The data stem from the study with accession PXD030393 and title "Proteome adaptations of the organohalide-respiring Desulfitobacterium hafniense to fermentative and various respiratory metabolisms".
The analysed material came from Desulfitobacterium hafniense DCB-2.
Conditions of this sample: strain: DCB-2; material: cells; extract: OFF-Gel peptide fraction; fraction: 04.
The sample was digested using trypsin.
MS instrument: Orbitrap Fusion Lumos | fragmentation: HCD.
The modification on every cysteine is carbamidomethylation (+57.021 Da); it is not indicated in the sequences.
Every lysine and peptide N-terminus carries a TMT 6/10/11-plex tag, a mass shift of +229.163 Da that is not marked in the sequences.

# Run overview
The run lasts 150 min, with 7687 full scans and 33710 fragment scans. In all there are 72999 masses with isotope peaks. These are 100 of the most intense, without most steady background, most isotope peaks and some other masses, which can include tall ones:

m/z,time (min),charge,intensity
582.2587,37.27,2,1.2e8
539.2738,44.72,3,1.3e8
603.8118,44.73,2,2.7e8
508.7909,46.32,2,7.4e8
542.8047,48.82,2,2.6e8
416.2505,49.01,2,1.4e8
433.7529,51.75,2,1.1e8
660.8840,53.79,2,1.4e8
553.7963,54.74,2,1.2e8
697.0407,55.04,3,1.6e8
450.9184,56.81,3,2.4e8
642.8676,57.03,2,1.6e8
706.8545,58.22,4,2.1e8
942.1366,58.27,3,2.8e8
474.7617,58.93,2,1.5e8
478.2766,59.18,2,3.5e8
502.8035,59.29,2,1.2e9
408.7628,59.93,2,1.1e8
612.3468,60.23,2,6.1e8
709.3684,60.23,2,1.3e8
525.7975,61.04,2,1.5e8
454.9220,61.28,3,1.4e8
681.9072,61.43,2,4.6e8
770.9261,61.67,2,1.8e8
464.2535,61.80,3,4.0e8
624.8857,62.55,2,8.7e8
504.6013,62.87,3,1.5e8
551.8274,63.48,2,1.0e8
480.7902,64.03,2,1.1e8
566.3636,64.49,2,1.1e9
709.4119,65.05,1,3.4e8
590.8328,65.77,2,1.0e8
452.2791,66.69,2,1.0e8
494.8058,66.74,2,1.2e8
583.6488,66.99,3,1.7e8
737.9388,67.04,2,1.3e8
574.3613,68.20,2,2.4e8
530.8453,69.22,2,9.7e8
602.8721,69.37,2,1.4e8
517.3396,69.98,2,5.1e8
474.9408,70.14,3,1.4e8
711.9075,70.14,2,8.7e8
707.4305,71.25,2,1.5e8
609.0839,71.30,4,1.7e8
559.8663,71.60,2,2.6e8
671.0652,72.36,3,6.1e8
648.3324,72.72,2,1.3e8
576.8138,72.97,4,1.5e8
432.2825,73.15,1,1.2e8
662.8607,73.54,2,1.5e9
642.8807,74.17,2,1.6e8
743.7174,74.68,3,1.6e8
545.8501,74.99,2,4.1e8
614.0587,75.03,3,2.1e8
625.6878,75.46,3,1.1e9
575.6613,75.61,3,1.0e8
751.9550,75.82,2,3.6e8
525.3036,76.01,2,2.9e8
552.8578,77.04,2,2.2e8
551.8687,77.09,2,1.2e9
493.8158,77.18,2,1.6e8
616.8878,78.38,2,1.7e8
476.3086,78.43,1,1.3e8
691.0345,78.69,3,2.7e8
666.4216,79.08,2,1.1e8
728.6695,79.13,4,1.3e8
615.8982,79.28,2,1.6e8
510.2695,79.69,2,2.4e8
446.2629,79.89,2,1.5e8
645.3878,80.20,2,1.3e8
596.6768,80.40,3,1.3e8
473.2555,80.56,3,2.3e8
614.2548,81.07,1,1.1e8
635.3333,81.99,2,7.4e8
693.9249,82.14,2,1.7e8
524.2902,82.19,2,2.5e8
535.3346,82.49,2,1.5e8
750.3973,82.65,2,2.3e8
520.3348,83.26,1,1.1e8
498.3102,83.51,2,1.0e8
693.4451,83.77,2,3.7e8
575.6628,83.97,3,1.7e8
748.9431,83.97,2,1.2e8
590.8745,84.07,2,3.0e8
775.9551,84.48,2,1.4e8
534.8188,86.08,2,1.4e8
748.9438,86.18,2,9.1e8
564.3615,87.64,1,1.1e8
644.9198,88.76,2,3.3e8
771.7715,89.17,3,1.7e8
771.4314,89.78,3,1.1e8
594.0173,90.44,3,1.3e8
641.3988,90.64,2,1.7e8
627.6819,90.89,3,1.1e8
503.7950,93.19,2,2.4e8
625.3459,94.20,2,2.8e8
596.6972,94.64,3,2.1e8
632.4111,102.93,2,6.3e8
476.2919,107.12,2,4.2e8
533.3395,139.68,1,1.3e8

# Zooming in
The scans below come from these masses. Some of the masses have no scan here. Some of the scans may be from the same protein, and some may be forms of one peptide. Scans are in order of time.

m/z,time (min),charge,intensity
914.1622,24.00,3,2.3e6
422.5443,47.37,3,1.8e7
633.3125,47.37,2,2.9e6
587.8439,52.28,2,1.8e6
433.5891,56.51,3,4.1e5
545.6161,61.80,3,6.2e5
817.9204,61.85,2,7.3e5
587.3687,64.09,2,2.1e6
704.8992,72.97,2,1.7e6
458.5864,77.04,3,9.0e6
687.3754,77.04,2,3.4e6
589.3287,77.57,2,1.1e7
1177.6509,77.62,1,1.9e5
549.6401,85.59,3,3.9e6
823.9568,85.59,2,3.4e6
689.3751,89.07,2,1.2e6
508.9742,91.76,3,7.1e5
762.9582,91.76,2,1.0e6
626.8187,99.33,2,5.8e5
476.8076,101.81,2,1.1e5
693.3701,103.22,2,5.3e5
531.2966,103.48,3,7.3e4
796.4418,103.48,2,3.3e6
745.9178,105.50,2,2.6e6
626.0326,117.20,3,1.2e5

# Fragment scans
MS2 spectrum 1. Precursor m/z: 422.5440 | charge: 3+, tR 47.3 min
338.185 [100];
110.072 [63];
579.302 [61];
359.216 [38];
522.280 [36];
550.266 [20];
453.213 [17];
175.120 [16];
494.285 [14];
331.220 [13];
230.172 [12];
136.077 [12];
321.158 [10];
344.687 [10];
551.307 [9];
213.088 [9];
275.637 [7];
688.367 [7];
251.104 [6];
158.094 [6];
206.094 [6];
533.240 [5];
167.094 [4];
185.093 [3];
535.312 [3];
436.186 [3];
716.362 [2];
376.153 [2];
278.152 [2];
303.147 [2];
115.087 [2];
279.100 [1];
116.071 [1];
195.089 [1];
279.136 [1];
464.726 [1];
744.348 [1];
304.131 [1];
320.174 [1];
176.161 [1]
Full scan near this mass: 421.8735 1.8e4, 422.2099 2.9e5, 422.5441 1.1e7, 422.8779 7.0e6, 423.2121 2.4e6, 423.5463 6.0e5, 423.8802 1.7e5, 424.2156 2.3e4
Marked peaks: [(338.185, "y2"), (110.072, "imm H"), (579.302, "b3"), (359.216, "b1"), (522.280, "b2"), (550.266, "y4"), (453.213, "y3"), (175.120, "y1"), (494.285, "a2"), (331.220, "a1"), (230.172, "tag ion"), (136.077, "imm Y"), (321.158, "y2-NH3"), (551.307, "a3"), (213.088, "int. PD"), (275.637, "y4²⁺"), (688.367, "a4"), (251.104, "int. DY-CO"), (158.094, "y1-NH3"), (533.240, "y4-NH3"), (167.094, "int. GH-CO"), (185.093, "int. PD-CO"), (436.186, "y3-NH3"), (716.362, "b4"), (376.153, "int. PDY"), (279.100, "int. DY"), (195.089, "int. GH"), (464.726, "b6²⁺"), (744.348, "y6"), (320.174, "y2-H2O")]
Putative peptide: EYGHPDYR - secure, 99%
Protein: Alanine--glyoxylate transaminase (Dhaf_4850, B8G0A9)

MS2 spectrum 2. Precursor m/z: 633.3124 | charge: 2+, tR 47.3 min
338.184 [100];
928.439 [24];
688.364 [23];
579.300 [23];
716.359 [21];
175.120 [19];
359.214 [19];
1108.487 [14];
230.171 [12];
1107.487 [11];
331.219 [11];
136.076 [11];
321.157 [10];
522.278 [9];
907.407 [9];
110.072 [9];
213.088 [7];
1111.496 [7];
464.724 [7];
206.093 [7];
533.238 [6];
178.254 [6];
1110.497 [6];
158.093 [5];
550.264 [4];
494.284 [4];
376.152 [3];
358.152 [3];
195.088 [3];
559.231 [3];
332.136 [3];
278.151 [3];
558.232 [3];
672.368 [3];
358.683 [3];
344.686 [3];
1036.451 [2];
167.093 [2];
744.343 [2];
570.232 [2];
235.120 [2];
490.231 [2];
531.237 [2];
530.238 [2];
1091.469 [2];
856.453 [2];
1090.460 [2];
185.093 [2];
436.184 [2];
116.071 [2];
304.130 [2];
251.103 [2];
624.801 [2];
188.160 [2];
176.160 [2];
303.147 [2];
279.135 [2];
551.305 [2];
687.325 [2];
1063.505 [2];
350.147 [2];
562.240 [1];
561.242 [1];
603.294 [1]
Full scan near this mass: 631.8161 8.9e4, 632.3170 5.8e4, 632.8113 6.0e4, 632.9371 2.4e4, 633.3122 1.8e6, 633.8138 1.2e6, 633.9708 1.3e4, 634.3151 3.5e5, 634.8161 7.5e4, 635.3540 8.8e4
The same neutral mass as scan 1, at another charge and at about the same time. Recurring here: scan 1's b2, b3, b4, b6²⁺, y1, y2, y4 and y6.
Marked peaks: [(338.184, "y2"), (928.439, "b6"), (688.364, "a4"), (579.300, "b3"), (716.359, "b4"), (175.120, "y1"), (359.214, "b1"), (230.171, "tag ion"), (331.219, "a1"), (136.076, "imm Y"), (321.157, "y2-NH3"), (522.278, "b2"), (907.407, "y7"), (110.072, "imm H"), (213.088, "int. PD"), (464.724, "b6²⁺"), (533.238, "y4-NH3"), (158.093, "y1-NH3"), (550.264, "y4"), (494.284, "a2"), (376.152, "int. PDY"), (358.152, "int. YGH"), (195.088, "int. GH"), (358.683, "b4²⁺"), (167.093, "int. GH-CO"), (744.343, "y6"), (235.120, "int. HP"), (185.093, "int. PD-CO"), (436.184, "y3-NH3"), (624.801, "precursor-NH3²⁺"), (551.305, "a3"), (687.325, "y5"), (350.147, "int. HPD")]
Putative peptide: EYGHPDYR - secure, 99%
Protein: Alanine--glyoxylate transaminase (Dhaf_4850, B8G0A9)

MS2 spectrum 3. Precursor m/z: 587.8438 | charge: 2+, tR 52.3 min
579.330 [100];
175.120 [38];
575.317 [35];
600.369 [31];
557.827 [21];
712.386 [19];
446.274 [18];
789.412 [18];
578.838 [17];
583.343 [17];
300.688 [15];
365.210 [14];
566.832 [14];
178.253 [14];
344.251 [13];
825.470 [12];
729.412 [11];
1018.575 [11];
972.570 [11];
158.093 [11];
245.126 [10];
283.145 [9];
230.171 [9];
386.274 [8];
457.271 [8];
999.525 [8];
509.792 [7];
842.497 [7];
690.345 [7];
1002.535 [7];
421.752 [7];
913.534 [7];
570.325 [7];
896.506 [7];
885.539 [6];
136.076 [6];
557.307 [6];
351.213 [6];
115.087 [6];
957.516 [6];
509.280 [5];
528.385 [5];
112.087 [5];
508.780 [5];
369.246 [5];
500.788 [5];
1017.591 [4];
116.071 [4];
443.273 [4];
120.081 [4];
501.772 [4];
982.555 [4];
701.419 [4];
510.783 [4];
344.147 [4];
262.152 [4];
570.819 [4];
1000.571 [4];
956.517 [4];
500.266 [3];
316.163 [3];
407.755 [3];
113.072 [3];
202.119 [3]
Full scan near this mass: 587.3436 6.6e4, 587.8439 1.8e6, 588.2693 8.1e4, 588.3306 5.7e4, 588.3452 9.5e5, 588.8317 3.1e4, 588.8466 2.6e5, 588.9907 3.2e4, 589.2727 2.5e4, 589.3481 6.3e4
Marked peaks: [(579.330, "precursor-NH3²⁺"), (175.120, "y1"), (575.317, "y5"), (600.369, "b3"), (712.386, "b4-NH3"), (446.274, "y4"), (789.412, "y7"), (578.838, "precursor-H2O²⁺"), (583.343, "b3-NH3"), (365.210, "b4²⁺"), (825.470, "b5-NH3"), (729.412, "b4"), (972.570, "a7"), (158.093, "y1-NH3"), (245.126, "y2-NH3"), (230.171, "tag ion"), (386.274, "b1"), (457.271, "b6²⁺"), (842.497, "b5"), (690.345, "y6"), (421.752, "b5²⁺"), (913.534, "b6"), (896.506, "b6-NH3"), (885.539, "a6"), (557.307, "y5-H2O"), (112.087, "imm R-NH3"), (500.788, "b7²⁺"), (982.555, "b7-H2O"), (701.419, "a4"), (344.147, "int. VDE"), (262.152, "y2"), (1000.571, "b7"), (316.163, "y3-NH3")]
Putative peptide: RVDELASR - secure, 99%
Protein: NADH-quinone oxidoreductase subunit C (nuoC, B8FRK5)

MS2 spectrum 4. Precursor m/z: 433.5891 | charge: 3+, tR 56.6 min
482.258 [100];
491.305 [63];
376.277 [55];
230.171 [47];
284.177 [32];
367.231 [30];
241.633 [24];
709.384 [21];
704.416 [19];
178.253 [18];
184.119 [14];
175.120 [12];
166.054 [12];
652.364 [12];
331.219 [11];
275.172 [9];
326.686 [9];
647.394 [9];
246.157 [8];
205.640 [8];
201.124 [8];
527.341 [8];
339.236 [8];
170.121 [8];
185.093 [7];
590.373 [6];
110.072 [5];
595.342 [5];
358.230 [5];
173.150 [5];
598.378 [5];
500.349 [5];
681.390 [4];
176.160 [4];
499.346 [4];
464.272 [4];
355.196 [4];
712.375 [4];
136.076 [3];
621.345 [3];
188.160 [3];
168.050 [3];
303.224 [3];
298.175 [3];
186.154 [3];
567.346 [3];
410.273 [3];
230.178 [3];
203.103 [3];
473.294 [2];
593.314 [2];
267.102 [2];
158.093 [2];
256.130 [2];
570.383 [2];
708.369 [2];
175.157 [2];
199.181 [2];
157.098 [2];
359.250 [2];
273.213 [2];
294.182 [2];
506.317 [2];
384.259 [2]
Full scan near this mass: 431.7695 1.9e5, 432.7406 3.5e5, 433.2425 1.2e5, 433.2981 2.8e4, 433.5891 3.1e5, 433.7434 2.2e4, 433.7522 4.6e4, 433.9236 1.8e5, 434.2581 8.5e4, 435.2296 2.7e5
Marked peaks: [(482.258, "b2"), (491.305, "y2"), (376.277, "y1"), (230.171, "tag ion"), (367.231, "b1"), (241.633, "b2²⁺"), (709.384, "b5"), (704.416, "y5"), (184.119, "b1²⁺"), (652.364, "b4"), (326.686, "b4²⁺"), (647.394, "y4"), (246.157, "y2²⁺"), (339.236, "a1"), (590.373, "y3"), (110.072, "imm H"), (595.342, "b3"), (681.390, "a5"), (355.196, "b5²⁺"), (298.175, "b3²⁺"), (567.346, "a3"), (473.294, "y2-H2O"), (157.098, "int. GV"), (359.250, "y1-NH3")]
Putative peptide: HDIGGVDK - secure, 99%
Protein: NADH-quinone oxidoreductase subunit C (nuoC, B8FRK5)

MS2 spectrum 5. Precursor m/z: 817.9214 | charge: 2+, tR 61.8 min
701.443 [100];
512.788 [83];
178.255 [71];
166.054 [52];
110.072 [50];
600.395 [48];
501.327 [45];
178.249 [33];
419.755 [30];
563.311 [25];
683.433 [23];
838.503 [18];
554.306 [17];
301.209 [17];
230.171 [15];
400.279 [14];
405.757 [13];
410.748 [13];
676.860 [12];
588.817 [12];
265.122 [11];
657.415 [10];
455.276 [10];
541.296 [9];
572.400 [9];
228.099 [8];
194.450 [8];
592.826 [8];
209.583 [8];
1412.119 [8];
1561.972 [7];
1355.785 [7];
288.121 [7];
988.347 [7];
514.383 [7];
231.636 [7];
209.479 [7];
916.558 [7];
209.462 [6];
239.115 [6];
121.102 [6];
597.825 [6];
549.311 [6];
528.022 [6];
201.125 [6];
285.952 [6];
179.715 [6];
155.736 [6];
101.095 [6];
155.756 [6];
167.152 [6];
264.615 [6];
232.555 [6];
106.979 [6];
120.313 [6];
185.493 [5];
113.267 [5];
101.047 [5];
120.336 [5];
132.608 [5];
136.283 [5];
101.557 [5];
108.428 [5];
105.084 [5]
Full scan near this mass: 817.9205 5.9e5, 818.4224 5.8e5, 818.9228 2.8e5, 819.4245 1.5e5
Marked peaks: [(701.443, "b5"), (512.788, "b8²⁺"), (166.054, "y1"), (110.072, "imm H"), (600.395, "b4"), (501.327, "b3"), (563.311, "b9²⁺"), (683.433, "b5-H2O"), (838.503, "b6"), (554.306, "b9-H2O²⁺"), (301.209, "b1"), (230.171, "tag ion"), (400.279, "b2"), (676.860, "b12-H2O²⁺"), (265.122, "y2"), (455.276, "b7²⁺"), (572.400, "a4"), (288.121, "int. ADT"), (239.115, "int. TH"), (597.825, "b10-H2O²⁺"), (201.125, "y2-CH4SO")]
Putative peptide: AVTVTHADTSTGVM(ox) - secure, 99%
Protein: Alanine--glyoxylate transaminase (Dhaf_4850, B8G0A9)

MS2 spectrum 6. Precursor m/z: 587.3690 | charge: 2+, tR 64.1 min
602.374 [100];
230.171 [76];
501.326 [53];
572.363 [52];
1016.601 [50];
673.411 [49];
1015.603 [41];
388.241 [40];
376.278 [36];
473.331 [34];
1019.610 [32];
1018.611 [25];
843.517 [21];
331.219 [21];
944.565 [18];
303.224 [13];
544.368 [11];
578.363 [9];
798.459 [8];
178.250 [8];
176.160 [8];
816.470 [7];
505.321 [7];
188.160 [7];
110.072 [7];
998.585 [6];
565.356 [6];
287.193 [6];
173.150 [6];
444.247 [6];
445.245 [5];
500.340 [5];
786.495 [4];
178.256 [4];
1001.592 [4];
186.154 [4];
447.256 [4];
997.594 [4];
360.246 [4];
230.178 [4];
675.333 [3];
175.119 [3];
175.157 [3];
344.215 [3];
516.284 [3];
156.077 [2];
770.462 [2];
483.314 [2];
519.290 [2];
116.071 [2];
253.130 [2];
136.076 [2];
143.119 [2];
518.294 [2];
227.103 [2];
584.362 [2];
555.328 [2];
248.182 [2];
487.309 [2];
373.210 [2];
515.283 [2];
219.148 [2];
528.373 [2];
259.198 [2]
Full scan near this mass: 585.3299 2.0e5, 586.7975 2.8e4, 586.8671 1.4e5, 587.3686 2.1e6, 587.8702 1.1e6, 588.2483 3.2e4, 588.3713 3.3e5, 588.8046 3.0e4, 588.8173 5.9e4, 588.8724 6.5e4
Marked peaks: [(602.374, "y3"), (230.171, "tag ion"), (501.326, "b3"), (572.363, "b4"), (673.411, "y4"), (388.241, "b2"), (376.278, "y1"), (473.331, "a3"), (843.517, "y6"), (331.219, "b1"), (303.224, "a1"), (544.368, "a4"), (578.363, "precursor-H2O²⁺"), (798.459, "b6"), (505.321, "y2"), (786.495, "y5"), (360.246, "a2"), (770.462, "a6"), (483.314, "b3-H2O"), (227.103, "int. PE"), (584.362, "y3-H2O"), (487.309, "y2-H2O")]
Putative peptide: TGIAPEK - secure, 99%
Protein: Cysteine-rich domain-containing protein (Dhaf_2911, B8FYL1)

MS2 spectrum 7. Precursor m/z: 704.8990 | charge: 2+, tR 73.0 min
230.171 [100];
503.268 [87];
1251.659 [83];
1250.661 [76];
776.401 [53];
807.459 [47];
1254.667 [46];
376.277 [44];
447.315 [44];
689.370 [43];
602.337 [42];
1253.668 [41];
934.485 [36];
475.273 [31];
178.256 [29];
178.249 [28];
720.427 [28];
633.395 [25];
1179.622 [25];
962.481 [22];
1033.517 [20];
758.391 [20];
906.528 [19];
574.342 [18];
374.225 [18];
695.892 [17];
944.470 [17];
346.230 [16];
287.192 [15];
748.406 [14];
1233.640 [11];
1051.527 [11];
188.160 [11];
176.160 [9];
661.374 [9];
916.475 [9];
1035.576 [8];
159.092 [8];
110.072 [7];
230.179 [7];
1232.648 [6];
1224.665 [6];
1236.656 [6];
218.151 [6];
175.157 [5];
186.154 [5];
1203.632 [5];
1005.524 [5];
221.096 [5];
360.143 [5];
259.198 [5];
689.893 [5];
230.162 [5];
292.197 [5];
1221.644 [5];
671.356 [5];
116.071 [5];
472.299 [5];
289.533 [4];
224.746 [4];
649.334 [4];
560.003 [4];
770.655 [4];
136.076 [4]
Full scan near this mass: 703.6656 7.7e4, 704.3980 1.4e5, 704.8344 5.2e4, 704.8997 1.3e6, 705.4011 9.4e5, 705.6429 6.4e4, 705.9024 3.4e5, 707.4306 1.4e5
Marked peaks: [(230.171, "tag ion"), (503.268, "b3"), (776.401, "b6"), (807.459, "y5"), (376.277, "y1"), (447.315, "y2"), (689.370, "b5"), (602.337, "b4"), (934.485, "a7"), (475.273, "a3"), (720.427, "y4"), (633.395, "y3"), (962.481, "b7"), (1033.517, "b8"), (758.391, "b6-H2O"), (906.528, "y6"), (574.342, "a4"), (374.225, "b2"), (695.892, "precursor-H2O²⁺"), (944.470, "b7-H2O"), (346.230, "a2"), (287.192, "b1"), (748.406, "a6"), (661.374, "a5"), (1035.576, "y7"), (159.092, "imm W"), (1005.524, "a8"), (259.198, "a1"), (671.356, "b5-H2O")]
Putative peptide: GSEVSSWAK - secure, 99%
Protein: Cysteine-rich domain-containing protein (Dhaf_2911, B8FYL1)

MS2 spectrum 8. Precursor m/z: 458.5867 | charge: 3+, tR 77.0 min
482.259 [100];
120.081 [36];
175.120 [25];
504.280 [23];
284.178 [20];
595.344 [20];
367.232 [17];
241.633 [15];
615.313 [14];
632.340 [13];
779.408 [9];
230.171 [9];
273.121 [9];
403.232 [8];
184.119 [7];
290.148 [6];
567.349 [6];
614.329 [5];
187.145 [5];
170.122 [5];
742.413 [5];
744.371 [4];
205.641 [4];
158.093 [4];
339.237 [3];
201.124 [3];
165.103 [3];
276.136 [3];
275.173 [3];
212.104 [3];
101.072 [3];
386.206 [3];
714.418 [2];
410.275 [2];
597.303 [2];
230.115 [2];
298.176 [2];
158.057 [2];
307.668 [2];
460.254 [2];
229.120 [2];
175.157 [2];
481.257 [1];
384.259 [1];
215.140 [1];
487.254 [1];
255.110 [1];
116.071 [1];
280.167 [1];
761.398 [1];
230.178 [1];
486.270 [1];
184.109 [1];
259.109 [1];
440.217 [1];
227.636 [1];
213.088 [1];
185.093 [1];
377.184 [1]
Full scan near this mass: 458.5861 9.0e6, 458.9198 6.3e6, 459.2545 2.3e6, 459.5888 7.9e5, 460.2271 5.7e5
Marked peaks: [(482.259, "b2"), (120.081, "imm F"), (175.120, "y1"), (504.280, "y4"), (595.344, "b3"), (367.232, "b1"), (241.633, "b2²⁺"), (615.313, "y5-NH3"), (632.340, "y5"), (779.408, "y6"), (230.171, "tag ion"), (273.121, "y2-NH3"), (403.232, "y3"), (184.119, "b1²⁺"), (290.148, "y2"), (567.349, "a3"), (614.329, "y5-H2O"), (187.145, "int. TL-CO"), (742.413, "b4"), (158.093, "y1-NH3"), (339.237, "a1"), (201.124, "int. DI-CO"), (276.136, "int. FQ"), (212.104, "int. QT-H2O"), (101.072, "imm Q"), (386.206, "y3-NH3"), (714.418, "a4"), (230.115, "int. QT"), (298.176, "b3²⁺"), (307.668, "y5-H2O²⁺"), (229.120, "int. DI"), (215.140, "int. TL"), (487.254, "y4-NH3"), (761.398, "y6-H2O"), (486.270, "y4-H2O"), (377.184, "int. FQT")]
Putative peptide: HDIFQTLDR - secure, 99%
Protein: 3-hydroxybutyryl-CoA dehydrogenase (Dhaf_2864, B8FXG8)

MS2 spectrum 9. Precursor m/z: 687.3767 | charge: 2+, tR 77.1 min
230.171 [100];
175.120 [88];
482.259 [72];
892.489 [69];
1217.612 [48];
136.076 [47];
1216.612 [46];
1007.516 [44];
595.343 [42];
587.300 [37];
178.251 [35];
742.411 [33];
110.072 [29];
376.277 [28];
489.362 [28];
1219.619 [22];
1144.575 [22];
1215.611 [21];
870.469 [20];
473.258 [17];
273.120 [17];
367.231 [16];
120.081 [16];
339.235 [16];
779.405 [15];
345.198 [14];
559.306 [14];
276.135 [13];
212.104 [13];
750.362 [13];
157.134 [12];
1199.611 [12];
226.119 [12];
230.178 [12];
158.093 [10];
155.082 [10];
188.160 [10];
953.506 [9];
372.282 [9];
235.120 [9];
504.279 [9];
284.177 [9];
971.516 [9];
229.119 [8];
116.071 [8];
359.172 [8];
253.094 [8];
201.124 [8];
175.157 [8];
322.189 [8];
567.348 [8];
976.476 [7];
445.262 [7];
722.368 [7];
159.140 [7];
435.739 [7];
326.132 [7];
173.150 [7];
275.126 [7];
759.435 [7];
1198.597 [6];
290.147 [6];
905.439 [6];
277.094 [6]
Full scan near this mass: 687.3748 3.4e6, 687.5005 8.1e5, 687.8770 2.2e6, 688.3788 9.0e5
The same neutral mass as scan 8, at another charge and at about the same time. The peaks in common include that scan's b1, b2, b3, b4, y1, y2, y4 and y6.
Marked peaks: [(230.171, "tag ion"), (175.120, "y1"), (482.259, "b2"), (892.489, "y7"), (1007.516, "y8"), (595.343, "b3"), (742.411, "b4"), (110.072, "imm H"), (870.469, "b5"), (273.120, "y2-NH3"), (367.231, "b1"), (120.081, "imm F"), (339.235, "a1"), (779.405, "y6"), (276.135, "int. FQ"), (158.093, "y1-NH3"), (953.506, "b6-H2O"), (504.279, "y4"), (971.516, "b6"), (229.119, "int. DI"), (201.124, "int. DI-CO"), (567.348, "a3"), (435.739, "b5²⁺"), (290.147, "y2")]
Putative peptide: HDIFQTLDR - secure, 99%
Protein: 3-hydroxybutyryl-CoA dehydrogenase (Dhaf_2864, B8FXG8)

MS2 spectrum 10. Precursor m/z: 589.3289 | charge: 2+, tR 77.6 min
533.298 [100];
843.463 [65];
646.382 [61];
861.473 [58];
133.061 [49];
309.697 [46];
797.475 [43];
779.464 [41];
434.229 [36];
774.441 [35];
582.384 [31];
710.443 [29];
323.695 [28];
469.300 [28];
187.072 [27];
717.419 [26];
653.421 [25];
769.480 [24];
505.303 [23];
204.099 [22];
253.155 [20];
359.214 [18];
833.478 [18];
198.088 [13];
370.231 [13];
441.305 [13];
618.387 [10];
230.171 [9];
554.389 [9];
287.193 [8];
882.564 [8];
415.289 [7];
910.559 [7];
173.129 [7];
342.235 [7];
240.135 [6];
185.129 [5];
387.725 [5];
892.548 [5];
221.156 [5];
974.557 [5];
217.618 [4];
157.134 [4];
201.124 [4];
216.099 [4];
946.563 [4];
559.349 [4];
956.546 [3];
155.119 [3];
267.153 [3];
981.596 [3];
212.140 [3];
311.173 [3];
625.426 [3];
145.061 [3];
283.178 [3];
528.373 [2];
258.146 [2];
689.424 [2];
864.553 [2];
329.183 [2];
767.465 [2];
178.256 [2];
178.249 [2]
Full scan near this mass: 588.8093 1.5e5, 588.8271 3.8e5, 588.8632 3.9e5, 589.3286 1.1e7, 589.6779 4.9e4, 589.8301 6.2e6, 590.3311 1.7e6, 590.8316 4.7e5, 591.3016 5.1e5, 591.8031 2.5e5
Marked peaks: [(533.298, "b3"), (843.463, "b7-H2O"), (646.382, "b4"), (861.473, "b7"), (133.061, "y1"), (797.475, "b7-CH4SO"), (434.229, "b2"), (774.441, "b6"), (582.384, "b4-CH4SO"), (710.443, "b6-CH4SO"), (469.300, "b3-CH4SO"), (187.072, "y2-NH3"), (717.419, "b5"), (653.421, "b5-CH4SO"), (505.303, "a3"), (204.099, "y2"), (833.478, "a7"), (198.088, "int. AGS-H2O"), (370.231, "b2-CH4SO"), (618.387, "a4"), (230.171, "tag ion"), (287.193, "b1"), (910.559, "b8-CH4SO"), (173.129, "int. SL-CO"), (240.135, "int. GSL-H2O"), (185.129, "int. IA"), (974.557, "b8"), (157.134, "int. IA-CO"), (201.124, "int. SL"), (216.099, "int. AGS"), (946.563, "a8"), (956.546, "b8-H2O"), (981.596, "b9-CH4SO"), (145.061, "int. GS"), (258.146, "int. GSL"), (689.424, "a5"), (329.183, "int. IAGS")]
Putative peptide: GM(ox)VIAGSLAN - secure, 99%
Protein: Alanine--glyoxylate transaminase (Dhaf_4850, B8G0A9)

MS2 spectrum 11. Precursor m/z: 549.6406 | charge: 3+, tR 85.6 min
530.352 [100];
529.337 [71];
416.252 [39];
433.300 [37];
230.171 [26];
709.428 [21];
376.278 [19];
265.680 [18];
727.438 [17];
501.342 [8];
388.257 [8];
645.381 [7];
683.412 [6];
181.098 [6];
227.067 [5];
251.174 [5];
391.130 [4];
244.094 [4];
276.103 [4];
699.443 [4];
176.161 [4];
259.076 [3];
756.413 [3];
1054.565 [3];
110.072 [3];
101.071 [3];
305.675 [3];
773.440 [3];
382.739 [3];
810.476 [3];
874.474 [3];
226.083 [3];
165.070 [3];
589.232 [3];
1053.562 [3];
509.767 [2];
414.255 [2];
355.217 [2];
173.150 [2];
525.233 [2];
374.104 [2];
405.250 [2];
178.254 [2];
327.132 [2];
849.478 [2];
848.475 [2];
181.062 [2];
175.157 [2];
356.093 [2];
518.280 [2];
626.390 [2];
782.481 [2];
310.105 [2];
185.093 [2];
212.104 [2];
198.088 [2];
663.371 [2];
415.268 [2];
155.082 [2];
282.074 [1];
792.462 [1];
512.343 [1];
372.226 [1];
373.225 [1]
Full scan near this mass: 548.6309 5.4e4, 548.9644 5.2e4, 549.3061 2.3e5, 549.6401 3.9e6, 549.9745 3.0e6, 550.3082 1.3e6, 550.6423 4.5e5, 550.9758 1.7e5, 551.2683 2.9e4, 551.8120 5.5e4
Marked peaks: [(530.352, "y3"), (529.337, "b2"), (416.252, "b1"), (433.300, "y2"), (230.171, "tag ion"), (709.428, "b4-H2O"), (376.278, "y1"), (265.680, "y3²⁺"), (727.438, "b4"), (501.342, "a2"), (388.257, "a1"), (645.381, "y4"), (391.130, "int. M(ox)QD"), (244.094, "int. QD"), (276.103, "int. M(ox)Q"), (699.443, "a4"), (756.413, "y5-NH3"), (1054.565, "b7-CH4SO iso1"), (101.071, "imm Q"), (773.440, "y5"), (810.476, "b5-CH4SO"), (874.474, "b5"), (589.232, "int. PTM(ox)QD"), (1053.562, "b7-CH4SO"), (626.390, "b3"), (155.082, "int. PG"), (512.343, "y3-H2O")]
Putative peptide: WLPTM(ox)QDPGK - secure, 99%
Protein: Alanine--glyoxylate transaminase (Dhaf_4850, B8G0A9)

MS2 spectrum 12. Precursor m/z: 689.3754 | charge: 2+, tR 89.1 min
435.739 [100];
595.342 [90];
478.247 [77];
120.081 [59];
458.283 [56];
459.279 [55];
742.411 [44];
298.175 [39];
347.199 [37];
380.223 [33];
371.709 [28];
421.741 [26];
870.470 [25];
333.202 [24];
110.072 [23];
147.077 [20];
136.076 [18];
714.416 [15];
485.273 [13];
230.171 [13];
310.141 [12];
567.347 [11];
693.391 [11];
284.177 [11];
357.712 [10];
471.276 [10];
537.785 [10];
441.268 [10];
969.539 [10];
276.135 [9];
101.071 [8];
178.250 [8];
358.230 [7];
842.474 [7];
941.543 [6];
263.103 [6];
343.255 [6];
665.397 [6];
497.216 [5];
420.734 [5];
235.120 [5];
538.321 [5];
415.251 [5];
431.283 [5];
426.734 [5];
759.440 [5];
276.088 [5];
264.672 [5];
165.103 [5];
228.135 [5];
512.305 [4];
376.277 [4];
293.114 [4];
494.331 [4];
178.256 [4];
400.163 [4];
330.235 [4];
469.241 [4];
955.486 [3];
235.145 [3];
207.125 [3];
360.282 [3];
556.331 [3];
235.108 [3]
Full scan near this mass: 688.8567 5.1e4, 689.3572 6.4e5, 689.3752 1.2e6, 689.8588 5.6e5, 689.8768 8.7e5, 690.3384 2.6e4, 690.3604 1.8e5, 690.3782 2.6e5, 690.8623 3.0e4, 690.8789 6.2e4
Marked peaks: [(435.739, "b5²⁺"), (595.342, "b3"), (120.081, "imm F"), (458.283, "b2"), (742.411, "b4"), (371.709, "b4²⁺"), (870.470, "b5"), (110.072, "imm H"), (147.077, "y1"), (136.076, "imm Y"), (714.416, "a4"), (485.273, "b6²⁺"), (230.171, "tag ion"), (310.141, "y2"), (567.347, "a3"), (969.539, "b6"), (276.135, "int. FQ"), (101.071, "imm Q"), (842.474, "a5"), (941.543, "a6"), (343.255, "b1"), (426.734, "b5-H2O²⁺"), (228.135, "int. QV"), (293.114, "y2-NH3"), (400.163, "int. DHF")]
Putative peptide: LDHFQVVYQ - secure, 99%
Protein: NADH-quinone oxidoreductase subunit C (nuoC, B8FRK5)

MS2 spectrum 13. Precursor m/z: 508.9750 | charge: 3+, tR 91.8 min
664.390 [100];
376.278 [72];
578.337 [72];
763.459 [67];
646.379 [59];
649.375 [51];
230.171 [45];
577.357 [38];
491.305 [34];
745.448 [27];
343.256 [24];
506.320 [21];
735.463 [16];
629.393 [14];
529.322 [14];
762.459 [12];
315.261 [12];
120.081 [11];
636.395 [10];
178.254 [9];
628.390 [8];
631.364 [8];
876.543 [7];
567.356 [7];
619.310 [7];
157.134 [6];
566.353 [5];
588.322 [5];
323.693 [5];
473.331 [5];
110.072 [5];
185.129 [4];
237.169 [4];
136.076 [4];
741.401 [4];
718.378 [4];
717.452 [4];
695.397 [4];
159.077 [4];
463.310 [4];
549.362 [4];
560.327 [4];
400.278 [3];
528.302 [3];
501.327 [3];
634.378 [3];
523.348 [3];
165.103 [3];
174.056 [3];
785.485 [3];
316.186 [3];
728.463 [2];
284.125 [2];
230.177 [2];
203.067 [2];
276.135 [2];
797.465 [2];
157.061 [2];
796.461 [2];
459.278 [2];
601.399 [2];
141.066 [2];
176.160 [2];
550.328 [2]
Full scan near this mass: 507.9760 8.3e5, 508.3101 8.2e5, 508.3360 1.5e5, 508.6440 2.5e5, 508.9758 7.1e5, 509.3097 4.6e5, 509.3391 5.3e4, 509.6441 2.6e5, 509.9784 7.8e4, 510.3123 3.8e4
Marked peaks: [(664.390, "b4"), (376.278, "y1"), (578.337, "y3"), (763.459, "b5"), (646.379, "b4-H2O"), (649.375, "y4"), (230.171, "tag ion"), (577.357, "b3"), (491.305, "y2"), (745.448, "b5-H2O"), (343.256, "b1"), (506.320, "b2"), (735.463, "a5"), (762.459, "y5"), (315.261, "a1"), (636.395, "a4"), (631.364, "y4-H2O"), (876.543, "b6"), (157.134, "int. LA-CO"), (185.129, "int. LA"), (136.076, "imm Y"), (159.077, "int. AS"), (549.362, "a3"), (560.327, "y3-H2O"), (316.186, "y4-H2O²⁺"), (203.067, "int. SD"), (141.066, "int. AS-H2O")]
Putative peptide: IYASVLASDK - secure, 99%
Protein: Cysteine-rich domain-containing protein (Dhaf_2911, B8FYL1)

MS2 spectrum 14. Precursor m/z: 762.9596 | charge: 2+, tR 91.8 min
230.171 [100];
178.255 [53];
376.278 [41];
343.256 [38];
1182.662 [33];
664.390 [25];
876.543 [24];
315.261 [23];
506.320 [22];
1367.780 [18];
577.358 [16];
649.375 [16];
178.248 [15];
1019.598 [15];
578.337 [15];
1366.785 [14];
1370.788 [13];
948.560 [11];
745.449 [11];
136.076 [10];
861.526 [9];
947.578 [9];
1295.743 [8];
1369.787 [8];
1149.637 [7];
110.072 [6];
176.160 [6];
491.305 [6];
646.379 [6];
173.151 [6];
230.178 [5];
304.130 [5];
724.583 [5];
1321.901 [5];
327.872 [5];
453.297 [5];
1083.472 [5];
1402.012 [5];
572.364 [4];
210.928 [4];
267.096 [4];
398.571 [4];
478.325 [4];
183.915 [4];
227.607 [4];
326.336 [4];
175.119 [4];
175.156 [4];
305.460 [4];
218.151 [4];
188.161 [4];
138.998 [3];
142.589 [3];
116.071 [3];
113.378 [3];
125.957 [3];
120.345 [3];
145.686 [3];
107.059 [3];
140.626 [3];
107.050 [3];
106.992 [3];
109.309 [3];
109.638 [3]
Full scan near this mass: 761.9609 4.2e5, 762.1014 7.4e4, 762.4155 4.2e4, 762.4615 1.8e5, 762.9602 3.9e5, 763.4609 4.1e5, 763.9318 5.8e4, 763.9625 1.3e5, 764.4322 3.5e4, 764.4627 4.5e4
The same neutral mass as scan 13, in a different charge state and at about the same time. Shared peaks include scan 13's b2, b3, b4, b6, y1, y2, y3 and y4.
Marked peaks: [(230.171, "tag ion"), (376.278, "y1"), (343.256, "b1"), (1182.662, "y9"), (664.390, "b4"), (876.543, "b6"), (315.261, "a1"), (506.320, "b2"), (577.358, "b3"), (649.375, "y4"), (1019.598, "y8"), (578.337, "y3"), (948.560, "y7"), (745.449, "b5-H2O"), (136.076, "imm Y"), (861.526, "y6"), (947.578, "b7"), (1149.637, "b9"), (491.305, "y2"), (646.379, "b4-H2O"), (478.325, "a2")]
Putative peptide: IYASVLASDK - secure, 99%
Protein: Cysteine-rich domain-containing protein (Dhaf_2911, B8FYL1)

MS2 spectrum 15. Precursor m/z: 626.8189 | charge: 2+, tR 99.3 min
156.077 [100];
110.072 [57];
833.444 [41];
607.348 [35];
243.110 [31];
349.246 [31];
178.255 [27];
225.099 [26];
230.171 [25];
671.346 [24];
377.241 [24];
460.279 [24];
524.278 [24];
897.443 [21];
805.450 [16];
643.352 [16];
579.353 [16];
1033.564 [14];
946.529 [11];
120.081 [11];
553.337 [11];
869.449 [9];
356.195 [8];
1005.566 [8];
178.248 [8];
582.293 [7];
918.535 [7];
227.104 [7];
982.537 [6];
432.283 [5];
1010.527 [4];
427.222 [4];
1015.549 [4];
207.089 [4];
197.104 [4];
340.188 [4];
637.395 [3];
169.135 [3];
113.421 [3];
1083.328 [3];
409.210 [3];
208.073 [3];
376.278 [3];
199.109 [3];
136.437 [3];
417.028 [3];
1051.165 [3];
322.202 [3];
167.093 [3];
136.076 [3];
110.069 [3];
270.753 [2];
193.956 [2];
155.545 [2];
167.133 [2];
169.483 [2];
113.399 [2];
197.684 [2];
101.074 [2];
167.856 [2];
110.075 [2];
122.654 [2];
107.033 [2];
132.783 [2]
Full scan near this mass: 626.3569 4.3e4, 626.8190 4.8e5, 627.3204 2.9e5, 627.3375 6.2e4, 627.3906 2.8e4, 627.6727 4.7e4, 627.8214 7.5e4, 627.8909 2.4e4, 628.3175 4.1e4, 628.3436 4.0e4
Marked peaks: [(156.077, "y1"), (110.072, "imm H"), (833.444, "b5-CH4SO"), (607.348, "b3-CH4SO"), (243.110, "y2"), (349.246, "a1"), (225.099, "y2-H2O"), (230.171, "tag ion"), (671.346, "b3"), (377.241, "b1"), (460.279, "b2-CH4SO"), (524.278, "b2"), (897.443, "b5"), (643.352, "a3"), (1033.564, "b7-CH4SO"), (946.529, "b6-CH4SO"), (120.081, "imm F"), (869.449, "a5"), (356.195, "y3"), (582.293, "y5"), (227.104, "int. PE"), (982.537, "a6"), (1010.527, "b6"), (427.222, "int. PELS"), (340.188, "int. PEL"), (199.109, "int. PE-CO")]
Putative peptide: FM(ox)FPELSH - secure, 99%
Protein: Cysteine-rich domain-containing protein (Dhaf_2911, B8FYL1)

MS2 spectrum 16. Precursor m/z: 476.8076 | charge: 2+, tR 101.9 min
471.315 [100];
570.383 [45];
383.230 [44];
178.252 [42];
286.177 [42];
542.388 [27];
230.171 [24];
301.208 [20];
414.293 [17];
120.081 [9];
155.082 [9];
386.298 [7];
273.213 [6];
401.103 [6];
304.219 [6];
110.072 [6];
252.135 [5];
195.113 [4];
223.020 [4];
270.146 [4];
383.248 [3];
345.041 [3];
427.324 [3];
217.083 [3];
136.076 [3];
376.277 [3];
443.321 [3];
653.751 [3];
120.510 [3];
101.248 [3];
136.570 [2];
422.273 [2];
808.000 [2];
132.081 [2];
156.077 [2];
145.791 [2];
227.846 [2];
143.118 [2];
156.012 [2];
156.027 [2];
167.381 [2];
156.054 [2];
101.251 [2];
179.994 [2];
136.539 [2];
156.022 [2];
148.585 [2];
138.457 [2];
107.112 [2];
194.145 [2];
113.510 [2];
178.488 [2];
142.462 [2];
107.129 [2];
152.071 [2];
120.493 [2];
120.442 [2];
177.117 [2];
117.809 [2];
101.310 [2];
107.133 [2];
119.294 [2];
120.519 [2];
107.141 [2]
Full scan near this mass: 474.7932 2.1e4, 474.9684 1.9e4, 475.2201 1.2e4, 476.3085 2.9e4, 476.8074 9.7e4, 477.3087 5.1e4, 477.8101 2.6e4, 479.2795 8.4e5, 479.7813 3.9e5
Marked peaks: [(471.315, "b3"), (570.383, "b4"), (383.230, "y4"), (286.177, "y3"), (542.388, "a4"), (230.171, "tag ion"), (301.208, "b1"), (414.293, "b2"), (155.082, "int. PG"), (386.298, "a2"), (273.213, "a1"), (252.135, "int. PPG"), (195.113, "int. PP"), (443.321, "a3")]
Putative peptide: AIGVPPGL - probable, 90%
Protein: Alanine--glyoxylate transaminase (Dhaf_4850, B8G0A9)

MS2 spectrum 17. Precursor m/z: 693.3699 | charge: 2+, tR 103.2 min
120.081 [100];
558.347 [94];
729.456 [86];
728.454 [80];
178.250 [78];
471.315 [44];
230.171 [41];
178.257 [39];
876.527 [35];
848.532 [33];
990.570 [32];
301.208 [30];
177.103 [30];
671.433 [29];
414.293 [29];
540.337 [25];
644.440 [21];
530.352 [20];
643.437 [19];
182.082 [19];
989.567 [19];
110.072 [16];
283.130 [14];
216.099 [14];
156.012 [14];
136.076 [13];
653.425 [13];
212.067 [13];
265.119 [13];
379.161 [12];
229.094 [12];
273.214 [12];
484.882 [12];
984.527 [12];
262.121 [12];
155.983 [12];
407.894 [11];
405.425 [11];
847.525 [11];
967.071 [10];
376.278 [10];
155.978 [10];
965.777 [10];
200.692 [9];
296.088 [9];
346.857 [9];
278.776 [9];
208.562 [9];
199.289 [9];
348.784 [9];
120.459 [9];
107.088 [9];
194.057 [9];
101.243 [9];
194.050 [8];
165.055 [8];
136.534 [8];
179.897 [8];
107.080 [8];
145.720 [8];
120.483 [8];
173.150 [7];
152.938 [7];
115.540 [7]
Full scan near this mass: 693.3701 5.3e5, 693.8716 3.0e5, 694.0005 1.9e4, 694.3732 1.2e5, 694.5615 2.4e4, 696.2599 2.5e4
Marked peaks: [(120.081, "imm F"), (558.347, "b4"), (728.454, "b6"), (471.315, "b3"), (230.171, "tag ion"), (301.208, "b1"), (671.433, "b5"), (414.293, "b2"), (540.337, "b4-H2O"), (530.352, "a4"), (643.437, "a5"), (182.082, "y1"), (989.567, "b8"), (283.130, "y2"), (216.099, "int. NT"), (136.076, "imm Y"), (653.425, "b5-H2O"), (265.119, "y2-H2O"), (379.161, "y3-H2O"), (229.094, "int. NN"), (273.214, "a1"), (262.121, "int. FN")]
Putative peptide: ALGSLGFNNTY - secure, 99%
Protein: Substrate-binding region of ABC-type glycine betaine transport system (Dhaf_2802, B8FXA7)

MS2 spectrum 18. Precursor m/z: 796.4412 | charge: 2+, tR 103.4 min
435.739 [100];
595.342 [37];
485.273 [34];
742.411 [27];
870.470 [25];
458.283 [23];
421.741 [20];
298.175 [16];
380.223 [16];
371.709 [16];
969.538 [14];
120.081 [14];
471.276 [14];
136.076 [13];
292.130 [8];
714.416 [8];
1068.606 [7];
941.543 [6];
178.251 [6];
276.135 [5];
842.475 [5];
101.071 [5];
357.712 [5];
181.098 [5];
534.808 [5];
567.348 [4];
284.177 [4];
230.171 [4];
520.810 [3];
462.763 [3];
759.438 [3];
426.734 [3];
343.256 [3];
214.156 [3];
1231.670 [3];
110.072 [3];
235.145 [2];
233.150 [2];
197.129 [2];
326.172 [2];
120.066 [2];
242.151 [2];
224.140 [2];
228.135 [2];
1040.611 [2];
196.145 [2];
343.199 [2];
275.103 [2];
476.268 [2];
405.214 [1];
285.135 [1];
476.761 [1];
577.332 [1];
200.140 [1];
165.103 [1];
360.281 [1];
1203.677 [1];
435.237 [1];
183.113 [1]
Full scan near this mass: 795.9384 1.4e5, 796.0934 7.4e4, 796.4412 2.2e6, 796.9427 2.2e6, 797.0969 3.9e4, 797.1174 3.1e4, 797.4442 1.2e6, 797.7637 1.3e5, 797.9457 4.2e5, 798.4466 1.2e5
Relative to scan 12, this peptide measures about 214.13 Da heavier. The peaks in common include scan 12's b1, b2, b3, b4, b5, b5²⁺, b6 and b6²⁺.
Marked peaks: [(435.739, "b5²⁺"), (595.342, "b3"), (485.273, "b6²⁺"), (742.411, "b4"), (870.470, "b5"), (458.283, "b2"), (969.538, "b6"), (120.081, "imm F"), (136.076, "imm Y"), (292.130, "int. YQ"), (714.416, "a4"), (1068.606, "b7"), (941.543, "a6"), (276.135, "int. FQ"), (842.475, "a5"), (101.071, "imm Q"), (534.808, "b7²⁺"), (567.348, "a3"), (230.171, "tag ion"), (426.734, "b5-H2O²⁺"), (343.256, "b1"), (214.156, "int. QL-CO"), (1231.670, "b8"), (110.072, "imm H"), (233.150, "y2"), (120.066, "y1"), (242.151, "int. QL"), (228.135, "int. QV"), (1040.611, "a7"), (343.199, "y3-H2O"), (476.268, "b6-H2O²⁺"), (405.214, "int. YQL"), (285.135, "int. HF"), (476.761, "b6-NH3²⁺"), (577.332, "b3-H2O"), (200.140, "int. QV-CO"), (1203.677, "a8")]
Putative peptide: LDHFQVVYQLT - secure, 99%
Protein: NADH-quinone oxidoreductase subunit C (nuoC, B8FRK5)

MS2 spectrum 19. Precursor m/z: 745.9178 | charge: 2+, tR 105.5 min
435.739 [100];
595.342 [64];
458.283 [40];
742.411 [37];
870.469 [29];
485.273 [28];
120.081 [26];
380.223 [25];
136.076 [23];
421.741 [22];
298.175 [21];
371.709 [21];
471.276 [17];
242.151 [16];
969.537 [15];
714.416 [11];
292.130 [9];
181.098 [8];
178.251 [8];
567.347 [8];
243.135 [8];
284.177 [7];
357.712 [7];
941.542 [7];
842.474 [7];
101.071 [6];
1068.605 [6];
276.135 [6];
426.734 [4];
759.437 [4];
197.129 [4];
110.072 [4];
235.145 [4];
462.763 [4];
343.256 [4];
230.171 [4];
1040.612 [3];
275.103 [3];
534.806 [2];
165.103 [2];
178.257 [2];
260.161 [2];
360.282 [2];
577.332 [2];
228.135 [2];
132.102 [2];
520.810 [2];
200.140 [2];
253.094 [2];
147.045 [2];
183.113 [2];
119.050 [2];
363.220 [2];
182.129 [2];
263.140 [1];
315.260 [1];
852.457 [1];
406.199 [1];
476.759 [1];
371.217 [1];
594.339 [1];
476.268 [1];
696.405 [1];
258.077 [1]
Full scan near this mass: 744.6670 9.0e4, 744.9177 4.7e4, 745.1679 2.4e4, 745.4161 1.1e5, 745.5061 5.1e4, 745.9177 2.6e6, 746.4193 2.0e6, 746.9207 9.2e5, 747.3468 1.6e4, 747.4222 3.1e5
Against scan 18, this peptide measures about 101.05 Da lighter. Recurring here: scan 18's b3, b4, b5, b5²⁺, b6, b6²⁺, b7 and b7²⁺. Moved by the same mass: that scan's y2 to 132.102 (y1 here).
Marked peaks: [(435.739, "b5²⁺"), (595.342, "b3"), (458.283, "b2"), (742.411, "b4"), (870.469, "b5"), (485.273, "b6²⁺"), (120.081, "imm F"), (136.076, "imm Y"), (242.151, "y2-H2O"), (969.537, "b6"), (714.416, "a4"), (292.130, "int. YQ"), (567.347, "a3"), (243.135, "y2-NH3"), (941.542, "a6"), (842.474, "a5"), (101.071, "imm Q"), (1068.605, "b7"), (276.135, "int. FQ"), (426.734, "b5-H2O²⁺"), (110.072, "imm H"), (235.145, "int. VY-CO"), (343.256, "b1"), (230.171, "tag ion"), (1040.612, "a7"), (534.806, "b7²⁺"), (260.161, "y2"), (577.332, "b3-H2O"), (228.135, "int. QV"), (132.102, "y1"), (200.140, "int. QV-CO"), (253.094, "int. DH"), (263.140, "int. VY"), (315.260, "a1"), (852.457, "b5-H2O"), (406.199, "y3-NH3"), (476.759, "b6-NH3²⁺"), (476.268, "b6-H2O²⁺")]
Putative peptide: LDHFQVVYQL - secure, 99%
Protein: NADH-quinone oxidoreductase subunit C (nuoC, B8FRK5)

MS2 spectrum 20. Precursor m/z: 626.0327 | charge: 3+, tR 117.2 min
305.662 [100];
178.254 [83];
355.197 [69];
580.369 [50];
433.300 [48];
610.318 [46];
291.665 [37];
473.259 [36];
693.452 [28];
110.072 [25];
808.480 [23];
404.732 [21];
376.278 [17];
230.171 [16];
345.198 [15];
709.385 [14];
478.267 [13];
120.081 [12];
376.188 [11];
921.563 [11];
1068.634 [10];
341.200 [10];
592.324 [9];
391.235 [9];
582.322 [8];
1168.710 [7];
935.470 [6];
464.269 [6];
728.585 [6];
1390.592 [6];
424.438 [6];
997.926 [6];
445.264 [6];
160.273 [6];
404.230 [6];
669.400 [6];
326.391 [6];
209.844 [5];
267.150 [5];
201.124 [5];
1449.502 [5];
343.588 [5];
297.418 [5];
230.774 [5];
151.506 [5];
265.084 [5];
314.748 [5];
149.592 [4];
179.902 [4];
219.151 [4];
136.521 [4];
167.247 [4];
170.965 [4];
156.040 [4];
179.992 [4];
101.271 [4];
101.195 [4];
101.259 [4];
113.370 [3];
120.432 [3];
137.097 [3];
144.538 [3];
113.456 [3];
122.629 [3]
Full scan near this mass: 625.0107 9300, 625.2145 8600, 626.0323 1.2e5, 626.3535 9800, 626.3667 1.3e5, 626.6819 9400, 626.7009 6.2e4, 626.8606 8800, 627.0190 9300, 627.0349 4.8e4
Marked peaks: [(305.662, "b4²⁺"), (355.197, "b5²⁺"), (580.369, "y3"), (433.300, "y2"), (610.318, "b4"), (473.259, "b3"), (693.452, "y4"), (110.072, "imm H"), (808.480, "y5"), (404.732, "b6²⁺"), (376.278, "y1"), (230.171, "tag ion"), (345.198, "b1"), (709.385, "b5"), (478.267, "b7²⁺"), (120.081, "imm F"), (376.188, "int. FLD"), (921.563, "y6"), (1068.634, "y7"), (592.324, "b9²⁺"), (582.322, "a4"), (445.264, "a3")]
Putative peptide: N(deam)GAHVVFLDIFGK - secure, 99%
Protein: histidine kinase (Dhaf_1240, B8G182)

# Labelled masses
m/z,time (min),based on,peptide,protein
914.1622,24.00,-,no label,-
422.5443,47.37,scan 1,EYGHPDYR,Alanine--glyoxylate transaminase (B8G0A9)
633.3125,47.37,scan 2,EYGHPDYR,Alanine--glyoxylate transaminase (B8G0A9)
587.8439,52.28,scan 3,RVDELASR,nuoC
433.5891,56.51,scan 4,HDIGGVDK,nuoC
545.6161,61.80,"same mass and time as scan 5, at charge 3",AVTVTHADTSTGVM(ox),Alanine--glyoxylate transaminase (B8G0A9)
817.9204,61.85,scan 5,AVTVTHADTSTGVM(ox),Alanine--glyoxylate transaminase (B8G0A9)
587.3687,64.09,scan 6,TGIAPEK,Cysteine-rich domain-containing protein (B8FYL1)
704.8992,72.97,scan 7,GSEVSSWAK,Cysteine-rich domain-containing protein (B8FYL1)
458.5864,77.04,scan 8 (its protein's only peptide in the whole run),HDIFQTLDR,3-hydroxybutyryl-CoA dehydrogenase (B8FXG8) (rests on one peptide)
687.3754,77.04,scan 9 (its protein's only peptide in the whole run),HDIFQTLDR,3-hydroxybutyryl-CoA dehydrogenase (B8FXG8) (rests on one peptide)
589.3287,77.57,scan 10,GM(ox)VIAGSLAN,Alanine--glyoxylate transaminase (B8G0A9)
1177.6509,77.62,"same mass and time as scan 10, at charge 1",GM(ox)VIAGSLAN,Alanine--glyoxylate transaminase (B8G0A9)
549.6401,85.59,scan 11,WLPTM(ox)QDPGK,Alanine--glyoxylate transaminase (B8G0A9)
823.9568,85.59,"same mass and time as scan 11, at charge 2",WLPTM(ox)QDPGK,Alanine--glyoxylate transaminase (B8G0A9)
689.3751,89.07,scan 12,LDHFQVVYQ,nuoC
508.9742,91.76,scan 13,IYASVLASDK,Cysteine-rich domain-containing protein (B8FYL1)
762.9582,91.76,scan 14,IYASVLASDK,Cysteine-rich domain-containing protein (B8FYL1)
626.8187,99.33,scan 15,FM(ox)FPELSH,Cysteine-rich domain-containing protein (B8FYL1)
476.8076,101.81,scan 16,AIGVPPGL,Alanine--glyoxylate transaminase (B8G0A9)
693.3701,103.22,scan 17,ALGSLGFNNTY,Substrate-binding region of ABC-type glycine betaine transport system (B8FXA7)
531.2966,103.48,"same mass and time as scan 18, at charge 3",LDHFQVVYQLT,nuoC
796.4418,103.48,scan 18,LDHFQVVYQLT,nuoC
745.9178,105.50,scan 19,LDHFQVVYQL,nuoC
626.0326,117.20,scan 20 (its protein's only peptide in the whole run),N(deam)GAHVVFLDIFGK,histidine kinase (B8G182) (rests on one peptide)

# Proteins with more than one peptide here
- Scans 1, 2, 5, 10, 11 and 16: 5 peptides of Alanine--glyoxylate transaminase (Dhaf_4850, B8G0A9). These scans cover residues 131-144, 179-186, 197-204, 233-242 and 325-334 of its 390 residues.
- Scans 3, 4, 12, 18 and 19: 5 peptides of NADH-quinone oxidoreductase subunit C (nuoC, B8FRK5). These scans cover residues 10-17 and 57-75 of its 163 residues.
- Scans 6, 7, 13, 14 and 15: 4 peptides of Cysteine-rich domain-containing protein (Dhaf_2911, B8FYL1). These scans cover residues 40-48, 102-118 and 278-285 of its 339 residues.